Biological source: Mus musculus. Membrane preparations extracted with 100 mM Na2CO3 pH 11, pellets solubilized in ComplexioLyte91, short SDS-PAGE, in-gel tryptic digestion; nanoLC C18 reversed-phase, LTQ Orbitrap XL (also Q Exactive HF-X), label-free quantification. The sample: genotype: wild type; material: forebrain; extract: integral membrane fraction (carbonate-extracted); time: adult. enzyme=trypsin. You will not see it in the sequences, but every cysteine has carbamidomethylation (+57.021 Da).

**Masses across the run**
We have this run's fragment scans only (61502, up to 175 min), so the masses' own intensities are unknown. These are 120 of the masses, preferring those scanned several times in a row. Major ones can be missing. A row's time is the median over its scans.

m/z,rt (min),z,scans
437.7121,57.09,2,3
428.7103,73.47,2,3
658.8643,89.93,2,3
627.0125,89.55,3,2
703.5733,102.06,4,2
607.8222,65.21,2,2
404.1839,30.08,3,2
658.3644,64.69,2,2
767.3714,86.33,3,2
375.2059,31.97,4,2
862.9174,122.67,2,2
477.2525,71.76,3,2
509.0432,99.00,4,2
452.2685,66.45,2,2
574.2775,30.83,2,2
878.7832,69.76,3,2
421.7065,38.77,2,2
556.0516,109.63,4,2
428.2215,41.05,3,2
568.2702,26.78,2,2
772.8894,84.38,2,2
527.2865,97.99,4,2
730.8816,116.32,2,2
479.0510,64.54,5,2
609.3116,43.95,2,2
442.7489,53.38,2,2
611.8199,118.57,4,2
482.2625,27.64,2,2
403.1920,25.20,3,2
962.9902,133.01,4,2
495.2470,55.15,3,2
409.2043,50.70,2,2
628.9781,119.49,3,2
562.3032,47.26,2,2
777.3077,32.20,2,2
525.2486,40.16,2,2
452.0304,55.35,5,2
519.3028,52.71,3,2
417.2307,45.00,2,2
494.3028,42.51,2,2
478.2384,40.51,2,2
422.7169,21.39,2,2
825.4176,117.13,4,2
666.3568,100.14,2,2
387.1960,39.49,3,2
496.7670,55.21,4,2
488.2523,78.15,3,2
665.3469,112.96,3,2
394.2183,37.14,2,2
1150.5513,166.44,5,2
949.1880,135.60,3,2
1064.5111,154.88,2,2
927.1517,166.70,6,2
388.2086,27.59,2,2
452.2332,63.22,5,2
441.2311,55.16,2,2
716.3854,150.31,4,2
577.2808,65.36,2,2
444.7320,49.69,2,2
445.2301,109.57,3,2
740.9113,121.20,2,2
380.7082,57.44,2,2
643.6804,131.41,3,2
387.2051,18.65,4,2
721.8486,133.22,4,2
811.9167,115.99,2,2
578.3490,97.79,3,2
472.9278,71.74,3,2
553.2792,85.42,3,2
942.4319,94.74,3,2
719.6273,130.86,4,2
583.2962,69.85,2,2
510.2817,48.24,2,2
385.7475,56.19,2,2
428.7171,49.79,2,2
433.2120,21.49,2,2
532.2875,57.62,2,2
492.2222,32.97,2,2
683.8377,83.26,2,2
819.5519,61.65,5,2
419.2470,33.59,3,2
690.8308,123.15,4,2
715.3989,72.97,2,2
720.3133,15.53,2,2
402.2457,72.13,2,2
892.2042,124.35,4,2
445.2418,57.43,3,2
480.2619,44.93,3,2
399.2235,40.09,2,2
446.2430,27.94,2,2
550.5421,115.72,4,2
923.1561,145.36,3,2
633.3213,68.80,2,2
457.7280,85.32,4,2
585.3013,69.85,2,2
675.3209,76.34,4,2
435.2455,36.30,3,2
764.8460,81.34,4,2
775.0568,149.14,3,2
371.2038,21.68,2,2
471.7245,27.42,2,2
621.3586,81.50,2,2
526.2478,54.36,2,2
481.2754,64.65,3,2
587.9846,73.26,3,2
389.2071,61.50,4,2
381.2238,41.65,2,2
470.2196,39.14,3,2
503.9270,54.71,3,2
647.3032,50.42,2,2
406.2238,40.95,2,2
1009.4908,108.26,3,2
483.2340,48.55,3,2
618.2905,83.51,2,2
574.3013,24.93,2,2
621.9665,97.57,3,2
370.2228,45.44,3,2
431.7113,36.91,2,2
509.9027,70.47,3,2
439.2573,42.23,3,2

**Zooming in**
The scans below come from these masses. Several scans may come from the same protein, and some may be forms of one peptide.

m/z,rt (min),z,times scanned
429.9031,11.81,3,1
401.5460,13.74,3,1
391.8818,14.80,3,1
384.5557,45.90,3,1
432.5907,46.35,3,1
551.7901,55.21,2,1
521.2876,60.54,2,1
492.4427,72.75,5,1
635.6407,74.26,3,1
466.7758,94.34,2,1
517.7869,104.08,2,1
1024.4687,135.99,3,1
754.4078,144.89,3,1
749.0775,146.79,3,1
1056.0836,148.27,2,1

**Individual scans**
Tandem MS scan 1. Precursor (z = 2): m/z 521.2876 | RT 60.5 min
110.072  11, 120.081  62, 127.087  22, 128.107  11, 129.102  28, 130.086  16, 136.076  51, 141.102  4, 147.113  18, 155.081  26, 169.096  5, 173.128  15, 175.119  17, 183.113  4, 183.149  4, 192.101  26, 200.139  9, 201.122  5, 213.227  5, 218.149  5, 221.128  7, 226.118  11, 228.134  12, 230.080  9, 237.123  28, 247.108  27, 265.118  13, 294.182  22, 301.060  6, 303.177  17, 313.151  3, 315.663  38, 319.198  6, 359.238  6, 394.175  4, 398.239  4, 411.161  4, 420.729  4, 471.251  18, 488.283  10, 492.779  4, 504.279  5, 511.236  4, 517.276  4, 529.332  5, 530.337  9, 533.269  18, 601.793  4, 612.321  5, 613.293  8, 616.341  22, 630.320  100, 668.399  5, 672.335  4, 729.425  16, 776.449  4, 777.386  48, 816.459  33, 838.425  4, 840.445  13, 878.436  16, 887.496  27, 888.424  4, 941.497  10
Best candidate: GPASLQEAIR
Confidence in the match: high
Annotation:
  816.459 y7
  887.496 y8
  155.081 b2
  127.087 a2
  616.341 y5
  471.251 y4-NH3
  175.119 y1
  729.425 y6
  226.118 b3
  488.283 y4
  359.238 y3
  492.779 y9++
  313.151 b4

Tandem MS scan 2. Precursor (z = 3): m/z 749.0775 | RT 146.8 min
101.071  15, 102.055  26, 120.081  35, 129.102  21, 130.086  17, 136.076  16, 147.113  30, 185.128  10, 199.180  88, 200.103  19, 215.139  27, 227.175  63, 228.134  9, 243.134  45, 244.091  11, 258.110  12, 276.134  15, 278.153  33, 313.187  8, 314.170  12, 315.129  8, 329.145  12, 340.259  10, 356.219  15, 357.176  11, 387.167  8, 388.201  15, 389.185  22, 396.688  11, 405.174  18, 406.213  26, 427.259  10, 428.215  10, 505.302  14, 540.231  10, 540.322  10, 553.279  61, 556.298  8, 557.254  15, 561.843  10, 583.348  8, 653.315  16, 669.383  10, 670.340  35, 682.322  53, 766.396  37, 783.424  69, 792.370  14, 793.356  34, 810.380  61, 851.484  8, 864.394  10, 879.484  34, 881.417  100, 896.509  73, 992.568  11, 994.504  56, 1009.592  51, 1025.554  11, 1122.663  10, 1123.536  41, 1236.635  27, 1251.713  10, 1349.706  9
Best candidate: LILNEAELLLELAQEFQMK
Confidence in the match: high
Annotation:
  881.417 y7
  199.180 a2
  896.509 b8
  783.424 b7
  227.175 b2
  553.279 y4
  810.380 y6
  994.504 y8
  682.322 y5
  1009.592 b9
  243.134 internal EL
  1123.536 y9
  766.396 b7-NH3
  120.081 imm(F)
  793.356 y6-NH3
  879.484 b8-NH3
  278.153 y2
  147.113 y1
  1236.635 y10
  215.139 internal EL-CO
  406.213 y3
  102.055 imm(E)
  389.185 y3-NH3
  129.102 y1-H2O
  200.103 internal AQ
  405.174 internal QEF
  130.086 y1-NH3
  388.201 y3-H2O
  276.134 internal FQ
  356.219 internal ELL
  101.071 imm(Q)
  792.370 y6-H2O
  314.170 internal AEL
  329.145 internal AQE
  258.110 internal QE
  992.568 b9-NH3
  357.176 internal LNE
  244.091 internal NE
  396.688 y6-H2O++
  185.128 internal LA
  428.215 internal LNEA
  340.259 b3
  1251.713 b11
  864.394 y7-NH3
  1349.706 y11
  228.134 internal LN
  315.129 internal NEA
  387.167 internal QEF-H2O
  583.348 b5
  313.187 internal LAQ

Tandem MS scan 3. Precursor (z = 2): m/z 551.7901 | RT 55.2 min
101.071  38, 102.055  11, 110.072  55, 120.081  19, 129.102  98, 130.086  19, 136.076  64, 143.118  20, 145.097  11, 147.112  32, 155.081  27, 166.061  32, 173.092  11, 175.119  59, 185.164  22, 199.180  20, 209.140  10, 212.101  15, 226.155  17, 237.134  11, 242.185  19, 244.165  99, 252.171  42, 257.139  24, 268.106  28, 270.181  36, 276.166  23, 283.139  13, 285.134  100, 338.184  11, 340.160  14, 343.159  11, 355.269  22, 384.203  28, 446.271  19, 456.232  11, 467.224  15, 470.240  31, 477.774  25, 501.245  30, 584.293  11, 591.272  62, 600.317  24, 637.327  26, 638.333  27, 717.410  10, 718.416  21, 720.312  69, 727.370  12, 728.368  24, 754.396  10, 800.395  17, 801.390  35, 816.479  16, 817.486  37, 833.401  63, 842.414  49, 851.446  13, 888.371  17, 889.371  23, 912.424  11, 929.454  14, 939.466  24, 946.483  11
Best candidate: K(+27.99)LLEGEETR
Confidence in the match: medium
Also possible: (+27.99)-KLLEGEETR, very low
The doubt is over which residue is modified.
Annotation, assuming the first:
  129.102 a1
  720.312 y6
  833.401 y7
  591.272 y5
  175.119 y1
  252.171 b2-H2O
  270.181 b2
  276.166 y2
  355.269 a3
  242.185 a2
  929.454 y8-NH3
  946.483 y8
  102.055 imm(E)

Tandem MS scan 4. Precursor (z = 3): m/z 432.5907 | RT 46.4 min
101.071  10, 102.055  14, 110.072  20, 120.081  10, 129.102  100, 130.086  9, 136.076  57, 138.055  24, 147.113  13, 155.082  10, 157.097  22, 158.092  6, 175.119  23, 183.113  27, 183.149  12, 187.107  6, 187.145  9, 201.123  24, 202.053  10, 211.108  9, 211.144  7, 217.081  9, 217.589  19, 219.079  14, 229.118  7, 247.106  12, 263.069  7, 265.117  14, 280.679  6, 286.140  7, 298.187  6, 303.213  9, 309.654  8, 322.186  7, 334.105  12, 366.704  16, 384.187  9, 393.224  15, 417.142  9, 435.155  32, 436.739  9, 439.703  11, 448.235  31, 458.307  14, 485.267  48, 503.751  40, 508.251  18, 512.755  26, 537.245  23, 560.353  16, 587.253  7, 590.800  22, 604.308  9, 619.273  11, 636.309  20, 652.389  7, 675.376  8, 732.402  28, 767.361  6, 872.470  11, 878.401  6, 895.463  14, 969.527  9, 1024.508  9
Best candidate: unassigned
A peptide near this m/z would explain some peaks: AM(+15.99)DTLGVEYGDKERK, charge 4, m/z 432.71; its peaks: y1 147.113, b2 219.079, y2 303.213, b3 334.105, b4 435.155, y4 560.353, y5 675.376, y6 732.402, y7 895.463, y8 1024.508

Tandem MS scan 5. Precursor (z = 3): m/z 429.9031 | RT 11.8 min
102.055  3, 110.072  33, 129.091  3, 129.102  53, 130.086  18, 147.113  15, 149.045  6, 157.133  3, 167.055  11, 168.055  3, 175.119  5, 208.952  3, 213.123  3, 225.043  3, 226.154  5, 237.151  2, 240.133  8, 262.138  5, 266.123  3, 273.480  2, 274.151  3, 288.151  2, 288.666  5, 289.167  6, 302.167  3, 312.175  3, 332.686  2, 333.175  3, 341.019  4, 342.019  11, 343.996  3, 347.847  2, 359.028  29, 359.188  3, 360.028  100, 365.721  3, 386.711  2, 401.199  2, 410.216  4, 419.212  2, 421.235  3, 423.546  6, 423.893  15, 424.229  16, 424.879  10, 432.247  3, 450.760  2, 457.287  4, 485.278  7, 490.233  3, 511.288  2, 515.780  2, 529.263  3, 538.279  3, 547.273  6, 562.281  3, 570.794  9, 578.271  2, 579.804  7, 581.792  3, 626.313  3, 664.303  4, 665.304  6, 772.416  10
Best candidate: KEEKPKDVADK selected as M+1
Confidence in the match: high
Annotation:
  129.102 y1-H2O
  130.086 y1-NH3
  424.229 prec-NH3+++ isotope
  423.893 prec-NH3+++
  147.113 y1
  772.416 y7
  570.794 b10++
  240.133 b2-H2O
  579.804 y10++
  547.273 y5
  262.138 y2
  432.247 y4
  102.055 imm(E)
  562.281 b10-NH3++
  359.188 a3
  333.175 y3
  529.263 y5-H2O
  626.313 internal PKDVAD
  386.711 y7++
  511.288 internal PKDVA
  450.760 y8++

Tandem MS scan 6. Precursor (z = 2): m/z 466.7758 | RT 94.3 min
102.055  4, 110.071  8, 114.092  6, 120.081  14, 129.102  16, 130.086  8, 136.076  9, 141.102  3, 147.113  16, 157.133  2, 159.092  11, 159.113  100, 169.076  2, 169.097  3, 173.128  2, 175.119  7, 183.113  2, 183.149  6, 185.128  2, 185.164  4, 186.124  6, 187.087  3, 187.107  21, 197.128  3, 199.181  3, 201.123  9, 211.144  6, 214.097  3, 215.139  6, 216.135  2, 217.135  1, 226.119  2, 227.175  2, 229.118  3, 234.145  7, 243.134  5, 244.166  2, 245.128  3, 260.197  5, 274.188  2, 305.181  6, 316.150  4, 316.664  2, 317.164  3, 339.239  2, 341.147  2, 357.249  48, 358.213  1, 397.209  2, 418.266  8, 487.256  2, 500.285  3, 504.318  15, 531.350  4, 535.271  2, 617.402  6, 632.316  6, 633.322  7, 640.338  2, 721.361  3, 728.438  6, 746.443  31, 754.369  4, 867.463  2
Best candidate: SVEIFPLK
Confidence in the match: high
Annotation:
  159.113 a2
  357.249 y3
  746.443 y6
  187.107 b2
  147.113 y1
  129.102 y1-H2O
  504.318 y4
  120.081 imm(F)
  201.123 internal VE-CO
  130.086 y1-NH3
  211.144 internal PL
  183.149 internal PL-CO
  728.438 y6-H2O
  215.139 internal EI-CO
  617.402 y5
  243.134 internal EI
  260.197 y2
  316.150 b3
  102.055 imm(E)
  169.097 b2-H2O
  229.118 internal VE
  245.128 internal FP
  339.239 y3-H2O
  487.256 internal EIFP
  358.213 internal IFP
  217.135 internal FP-CO

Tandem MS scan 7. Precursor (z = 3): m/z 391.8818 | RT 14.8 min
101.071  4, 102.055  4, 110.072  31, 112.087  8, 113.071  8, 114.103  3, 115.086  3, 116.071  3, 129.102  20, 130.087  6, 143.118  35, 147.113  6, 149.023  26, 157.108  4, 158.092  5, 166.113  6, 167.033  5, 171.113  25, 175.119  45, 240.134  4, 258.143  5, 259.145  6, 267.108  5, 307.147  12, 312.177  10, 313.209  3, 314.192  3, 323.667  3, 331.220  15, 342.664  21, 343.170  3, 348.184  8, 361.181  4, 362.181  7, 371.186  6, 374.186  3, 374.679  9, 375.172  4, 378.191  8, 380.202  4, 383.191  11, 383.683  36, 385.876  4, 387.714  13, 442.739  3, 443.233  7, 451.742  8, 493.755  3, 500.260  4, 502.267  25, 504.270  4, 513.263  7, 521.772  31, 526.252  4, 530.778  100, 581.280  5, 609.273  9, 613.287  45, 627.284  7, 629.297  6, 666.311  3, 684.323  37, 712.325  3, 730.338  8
Best candidate: LGTQAEKDRR
Confidence in the match: high
Annotation:
  530.778 y9++
  175.119 y1
  143.118 a2
  521.772 y9-H2O++
  171.113 b2
  502.267 y8++
  331.220 y2
  387.714 y6++
  383.191 b4-NH3
  112.087 imm(R-NH3)
  451.742 y7++
  443.233 y7-NH3++
  166.113 y2++
  158.092 y1-NH3
  258.143 internal EK
  101.071 imm(Q)
  500.260 b9++
  385.876 prec-H2O+++
  102.055 imm(E)
  157.108 y1-H2O
  240.134 internal EK-H2O
  313.209 y2-H2O
  314.192 y2-NH3
  442.739 y7-H2O++
  493.755 y8-NH3++

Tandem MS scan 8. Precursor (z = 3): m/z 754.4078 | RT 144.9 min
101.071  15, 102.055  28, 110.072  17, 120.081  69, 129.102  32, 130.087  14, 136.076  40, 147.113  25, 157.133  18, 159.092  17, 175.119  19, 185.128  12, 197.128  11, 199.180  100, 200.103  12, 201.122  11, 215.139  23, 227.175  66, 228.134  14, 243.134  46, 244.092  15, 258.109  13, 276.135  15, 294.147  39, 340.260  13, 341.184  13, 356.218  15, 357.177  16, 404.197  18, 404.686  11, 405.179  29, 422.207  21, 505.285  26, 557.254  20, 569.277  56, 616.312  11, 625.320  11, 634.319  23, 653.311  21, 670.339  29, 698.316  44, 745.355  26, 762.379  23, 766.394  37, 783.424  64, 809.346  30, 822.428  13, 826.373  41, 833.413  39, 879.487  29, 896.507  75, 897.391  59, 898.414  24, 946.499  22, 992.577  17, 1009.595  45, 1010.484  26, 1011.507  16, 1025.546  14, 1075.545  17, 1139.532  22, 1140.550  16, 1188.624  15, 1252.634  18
Against scan 2, this peptide measures about 15.99 Da heavier. Shared peaks include scan 2's b2, b3, b7, b8, b9 and y1. Moved by the same mass: that scan's y2 to 294.147, y3 to 422.207, y4 to 569.277, y5 to 698.316, y6 to 826.373.
Best candidate: LILNEAELLLELAQEFQM(+15.99)K
Confidence in the match: high
Annotation:
  199.180 a2
  896.507 b8
  120.081 imm(F)
  227.175 b2
  783.424 b7
  569.277 y4
  243.134 internal EL
  1009.595 b9
  698.316 y5
  826.373 y6
  294.147 y2
  833.413 y7-CH4SO
  766.394 b7-NH3
  129.102 y1-H2O
  809.346 y6-NH3
  405.179 y3-NH3
  879.487 b8-NH3
  102.055 imm(E)
  147.113 y1
  634.319 y5-CH4SO
  762.379 y6-CH4SO
  215.139 internal EL-CO
  946.499 y8-CH4SO
  1139.532 y9
  422.207 y3
  1252.634 y10
  404.197 y3-H2O
  157.133 internal LA-CO
  992.577 b9-NH3
  1075.545 y9-CH4SO
  357.177 internal LNE
  1188.624 y10-CH4SO
  101.071 imm(Q)
  356.218 internal ELL
  244.092 internal NE
  276.135 y2-H2O
  130.087 y1-NH3
  228.134 internal LN
  258.109 internal QE
  340.260 b3
  200.103 internal AQ
  185.128 internal LA
  404.686 y6-H2O++

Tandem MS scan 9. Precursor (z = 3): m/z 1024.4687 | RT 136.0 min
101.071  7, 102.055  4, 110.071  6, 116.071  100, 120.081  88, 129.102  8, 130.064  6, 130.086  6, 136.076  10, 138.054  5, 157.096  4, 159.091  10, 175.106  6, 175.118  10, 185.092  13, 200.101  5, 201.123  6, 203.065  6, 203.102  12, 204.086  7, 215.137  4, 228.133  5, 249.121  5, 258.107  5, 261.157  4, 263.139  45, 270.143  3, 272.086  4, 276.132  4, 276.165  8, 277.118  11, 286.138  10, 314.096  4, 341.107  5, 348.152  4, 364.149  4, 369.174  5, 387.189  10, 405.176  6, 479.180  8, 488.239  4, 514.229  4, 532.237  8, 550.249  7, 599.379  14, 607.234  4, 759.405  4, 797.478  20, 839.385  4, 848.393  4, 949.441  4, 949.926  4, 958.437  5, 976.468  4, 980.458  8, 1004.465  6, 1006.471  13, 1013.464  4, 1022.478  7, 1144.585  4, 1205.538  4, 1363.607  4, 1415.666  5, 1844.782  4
Best candidate: TTTTYLDNGTHPIQDWAQFESDSSLFP
Confidence in the match: fairly high
Annotation:
  116.071 y1
  120.081 imm(F)
  263.139 y2
  185.092 b2-H2O
  203.102 b2
  277.118 internal FE
  159.091 imm(W)
  136.076 imm(Y)
  387.189 b4-H2O
  286.138 b3-H2O
  101.071 imm(Q)
  1022.478 b18++
  550.249 b5-H2O
  405.176 internal QFE
  175.106 a2
  201.123 internal SL
  110.071 imm(H)
  203.065 internal SD
  958.437 b17++
  200.101 internal AQ
  249.121 internal FE-CO
  1415.666 b13
  276.132 internal QF
  1013.464 b18-H2O++
  364.149 internal FES
  1205.538 b11
  261.157 internal LF
  949.441 b9-H2O
  102.055 imm(E)
  949.926 b17-NH3++

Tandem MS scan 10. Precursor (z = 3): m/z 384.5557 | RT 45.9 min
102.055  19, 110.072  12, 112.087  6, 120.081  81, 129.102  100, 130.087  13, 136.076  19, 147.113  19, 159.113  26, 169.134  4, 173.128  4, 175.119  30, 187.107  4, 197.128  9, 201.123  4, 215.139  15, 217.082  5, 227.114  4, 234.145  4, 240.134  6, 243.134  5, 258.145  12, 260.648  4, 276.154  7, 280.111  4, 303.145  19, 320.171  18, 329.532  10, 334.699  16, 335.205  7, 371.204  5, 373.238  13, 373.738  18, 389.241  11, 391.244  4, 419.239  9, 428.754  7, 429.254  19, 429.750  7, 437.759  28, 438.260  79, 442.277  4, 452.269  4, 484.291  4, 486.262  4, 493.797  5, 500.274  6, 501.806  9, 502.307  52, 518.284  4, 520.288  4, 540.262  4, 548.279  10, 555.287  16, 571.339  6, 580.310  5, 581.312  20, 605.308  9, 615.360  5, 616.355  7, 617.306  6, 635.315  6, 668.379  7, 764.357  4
Best candidate: SRPVDILHSK
Confidence in the match: fairly high
Annotation:
  129.102 y1-H2O
  147.113 y1
  555.287 b5
  130.087 y1-NH3
  110.072 imm(H)
  668.379 b6
  112.087 imm(R-NH3)
  371.204 y3
  234.145 y2
  484.291 y4
  227.114 b2-NH3

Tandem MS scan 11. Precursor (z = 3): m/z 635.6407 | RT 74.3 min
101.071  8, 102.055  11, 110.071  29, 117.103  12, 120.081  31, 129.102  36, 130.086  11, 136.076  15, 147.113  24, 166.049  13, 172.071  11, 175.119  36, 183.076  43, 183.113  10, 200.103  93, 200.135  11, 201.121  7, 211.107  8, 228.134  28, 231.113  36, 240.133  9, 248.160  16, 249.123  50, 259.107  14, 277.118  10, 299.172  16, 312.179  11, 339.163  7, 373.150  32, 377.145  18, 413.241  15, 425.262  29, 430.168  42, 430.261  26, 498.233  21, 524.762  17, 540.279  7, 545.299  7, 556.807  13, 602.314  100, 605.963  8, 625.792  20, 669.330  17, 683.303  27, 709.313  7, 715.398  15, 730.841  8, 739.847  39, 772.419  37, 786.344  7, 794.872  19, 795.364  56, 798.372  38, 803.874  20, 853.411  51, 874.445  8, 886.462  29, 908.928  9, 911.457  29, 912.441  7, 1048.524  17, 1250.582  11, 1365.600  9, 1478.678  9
Best candidate: AQVQLDSDHLEEDIHR
Confidence in the match: high
Annotation:
  200.103 b2
  795.364 y13-NH3++
  853.411 y14++
  183.076 b2-NH3
  739.847 y12++
  798.372 y6
  175.119 y1
  110.071 imm(H)
  911.457 y7
  425.262 y3
  228.134 internal QV
  683.303 y11++
  803.874 y13++
  625.792 y10++
  794.872 y13-H2O++
  524.762 y8++
  1048.524 y8
  669.330 y5
  299.172 b3
  1250.582 y10
  102.055 imm(E)
  312.179 y2
  908.928 y15-NH3++
  1365.600 y11
  1478.678 y12
  101.071 imm(Q)
  730.841 y12-H2O++

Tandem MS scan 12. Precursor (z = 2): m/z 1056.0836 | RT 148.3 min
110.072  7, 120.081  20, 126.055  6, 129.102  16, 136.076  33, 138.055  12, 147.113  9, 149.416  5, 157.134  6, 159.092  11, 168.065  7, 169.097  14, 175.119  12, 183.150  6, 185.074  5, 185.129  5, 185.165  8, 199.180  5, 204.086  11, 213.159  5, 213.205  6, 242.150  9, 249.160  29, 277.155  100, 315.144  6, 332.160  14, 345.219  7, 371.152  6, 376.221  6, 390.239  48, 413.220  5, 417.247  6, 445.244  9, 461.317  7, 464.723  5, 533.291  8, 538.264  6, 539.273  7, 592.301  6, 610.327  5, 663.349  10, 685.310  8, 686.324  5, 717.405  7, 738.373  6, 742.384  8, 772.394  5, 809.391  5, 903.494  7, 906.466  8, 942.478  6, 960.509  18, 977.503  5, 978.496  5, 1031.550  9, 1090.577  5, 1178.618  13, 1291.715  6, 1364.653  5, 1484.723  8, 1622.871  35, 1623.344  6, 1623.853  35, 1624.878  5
Best candidate: YLLVPAYIFAGWAIADSLK
Confidence in the match: high
Annotation:
  277.155 b2
  390.239 b3
  1622.871 y15
  136.076 imm(Y)
  249.160 a2
  120.081 imm(F)
  960.509 y9
  129.102 y1-H2O
  169.097 internal PA
  332.160 internal PAY
  1178.618 y11
  159.092 imm(W)
  663.349 internal PAYIFA
  1031.550 y10
  445.244 internal PAYI
  147.113 y1
  185.165 internal LV-CO
  533.291 y5
  903.494 y8
  1291.715 y12
  315.144 internal AGW
  157.134 internal AI-CO
  185.129 internal AI
  213.159 internal LV

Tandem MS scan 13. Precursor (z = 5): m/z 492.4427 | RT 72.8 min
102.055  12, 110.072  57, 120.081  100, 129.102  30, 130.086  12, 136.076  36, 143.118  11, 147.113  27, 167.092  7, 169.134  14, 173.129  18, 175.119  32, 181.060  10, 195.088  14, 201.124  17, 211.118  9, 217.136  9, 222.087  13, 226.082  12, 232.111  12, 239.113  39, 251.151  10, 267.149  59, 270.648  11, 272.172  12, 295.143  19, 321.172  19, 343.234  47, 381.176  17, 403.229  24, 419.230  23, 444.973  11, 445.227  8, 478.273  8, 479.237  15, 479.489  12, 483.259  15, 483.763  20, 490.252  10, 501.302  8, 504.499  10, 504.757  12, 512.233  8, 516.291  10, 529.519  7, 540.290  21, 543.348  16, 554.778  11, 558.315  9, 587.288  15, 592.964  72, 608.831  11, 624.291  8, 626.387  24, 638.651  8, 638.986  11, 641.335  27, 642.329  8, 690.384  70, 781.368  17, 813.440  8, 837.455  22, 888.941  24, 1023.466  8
Best candidate: ENTVTHPERPWDQGGITHLDR
Confidence in the match: fairly high
Annotation:
  592.964 y15+++
  110.072 imm(H)
  175.119 y1
  641.335 y5
  888.941 y15++
  403.229 y3
  540.290 y4
  321.172 y5++
  781.368 internal PERPWD
  226.082 b2-H2O
  102.055 a1
  638.986 y16+++ isotope
  270.648 y4++
  490.252 y9-NH3++
  638.651 y16+++
Probably mixed in: FFM(+15.99)TVPVK, charge 2, m/z 492.76; its peaks: y1 147.113, b2 295.143, y3 343.234, y5 543.348, y6 690.384, y7 837.455

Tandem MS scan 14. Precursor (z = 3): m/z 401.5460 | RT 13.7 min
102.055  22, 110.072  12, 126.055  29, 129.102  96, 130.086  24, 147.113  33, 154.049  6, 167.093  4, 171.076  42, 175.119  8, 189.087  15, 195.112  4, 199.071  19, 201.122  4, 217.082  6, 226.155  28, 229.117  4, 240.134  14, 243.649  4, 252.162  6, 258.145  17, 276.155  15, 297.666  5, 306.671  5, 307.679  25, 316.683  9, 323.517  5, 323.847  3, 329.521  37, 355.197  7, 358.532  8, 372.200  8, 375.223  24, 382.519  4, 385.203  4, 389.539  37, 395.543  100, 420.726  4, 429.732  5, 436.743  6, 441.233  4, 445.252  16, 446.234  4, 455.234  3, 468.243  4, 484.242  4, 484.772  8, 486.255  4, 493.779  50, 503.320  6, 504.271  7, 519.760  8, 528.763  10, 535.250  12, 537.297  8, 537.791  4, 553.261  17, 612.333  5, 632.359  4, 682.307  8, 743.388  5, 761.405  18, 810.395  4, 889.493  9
Best candidate: ESPKEEKVEK
Confidence in the match: high
Annotation:
  395.543 prec-H2O+++
  129.102 y1-H2O
  493.779 y8++
  329.521 y8+++
  147.113 y1
  226.155 internal PK
  307.679 y5-H2O++
  130.086 y1-NH3
  375.223 y3
  102.055 a1
  199.071 b2-H2O
  761.405 y6
  553.261 b5-H2O
  258.145 y2-H2O
  445.252 y7++
  189.087 a2
  276.155 y2
  528.763 b9++
  889.493 y7
  316.683 y5++
  484.772 y8-H2O++
  519.760 b9-H2O++
  358.532 y9+++
  682.307 b6-H2O
  372.200 y6-H2O++
  537.297 y9++
  355.197 internal PKE
  503.320 y4
  252.162 y4++
  217.082 b2
  436.743 y7-NH3++
  743.388 y6-H2O
  612.333 internal PKEEK
  632.359 y5
  484.242 internal PKEE
  810.395 b7-H2O
  229.117 internal VE
  243.649 y4-NH3++
  486.255 internal EEKV
  201.122 internal VE-CO
  455.234 b8-H2O++

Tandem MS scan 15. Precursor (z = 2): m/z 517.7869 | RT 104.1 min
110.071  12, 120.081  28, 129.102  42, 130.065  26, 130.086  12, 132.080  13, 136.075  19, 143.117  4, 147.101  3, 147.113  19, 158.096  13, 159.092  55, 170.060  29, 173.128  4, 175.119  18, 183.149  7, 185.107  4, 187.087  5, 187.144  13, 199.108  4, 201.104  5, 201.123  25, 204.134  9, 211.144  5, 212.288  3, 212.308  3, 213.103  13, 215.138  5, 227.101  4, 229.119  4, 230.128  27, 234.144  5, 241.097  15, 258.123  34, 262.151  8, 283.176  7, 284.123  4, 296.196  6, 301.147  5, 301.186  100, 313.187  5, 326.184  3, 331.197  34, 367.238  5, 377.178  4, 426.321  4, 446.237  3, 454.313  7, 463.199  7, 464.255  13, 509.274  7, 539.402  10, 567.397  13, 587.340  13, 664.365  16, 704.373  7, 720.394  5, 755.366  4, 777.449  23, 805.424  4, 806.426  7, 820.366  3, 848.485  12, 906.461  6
Best candidate: WAISLYPGK
Confidence in the match: high
Annotation:
  301.186 y3
  159.092 imm(W)
  129.102 y1-H2O
  258.123 b2
  230.128 a2
  201.123 internal IS
  777.449 y7
  147.113 y1
  136.075 imm(Y)
  664.365 y6
  130.086 y1-NH3
  848.485 y8
  204.134 y2
  509.274 prec-NH3++
  283.176 y3-H2O
  173.128 internal IS-CO
  446.237 y4-H2O

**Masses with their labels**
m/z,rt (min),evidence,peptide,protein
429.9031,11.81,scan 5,KEEKPKDVADK selected as M+1,Nefm
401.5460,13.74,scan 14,ESPKEEKVEK,Nefm
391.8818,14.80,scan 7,LGTQAEKDRR,Ppfia2
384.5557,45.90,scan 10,SRPVDILHSK,Ermn
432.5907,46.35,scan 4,unlabelled,-
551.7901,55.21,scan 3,K(+27.99)LLEGEETR (site uncertain),Nefm (or a close relative)
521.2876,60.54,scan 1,GPASLQEAIR,Ccdc51
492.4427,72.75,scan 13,ENTVTHPERPWDQGGITHLDR,Pomgnt2
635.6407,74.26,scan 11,AQVQLDSDHLEEDIHR,Nefm
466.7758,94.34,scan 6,SVEIFPLK,Fam171a1
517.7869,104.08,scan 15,WAISLYPGK,Pomgnt2
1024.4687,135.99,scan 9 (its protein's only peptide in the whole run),TTTTYLDNGTHPIQDWAQFESDSSLFP,Cbarp (rests on one peptide)
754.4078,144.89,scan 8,LILNEAELLLELAQEFQM(+15.99)K,Pomgnt2
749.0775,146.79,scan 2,LILNEAELLLELAQEFQMK,Pomgnt2
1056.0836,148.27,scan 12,YLLVPAYIFAGWAIADSLK,Alg10b

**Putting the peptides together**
- Scans 2, 8, 13 and 15: 3 peptides of Protein O-linked-mannose beta-1,4-N-acetylglucosaminyltransferase 2 (Pomgnt2, Q8BW41). These scans cover residues 299-317, 399-419 and 476-484 of its 580 residues.
- Scans 3, 5, 11 and 14: 4 peptides of Neurofilament medium polypeptide (Nefm, P08553). These scans cover residues 167-182, 401-409 and 644-664 of its 848 residues. 1 of the peptides could also come from a close relative.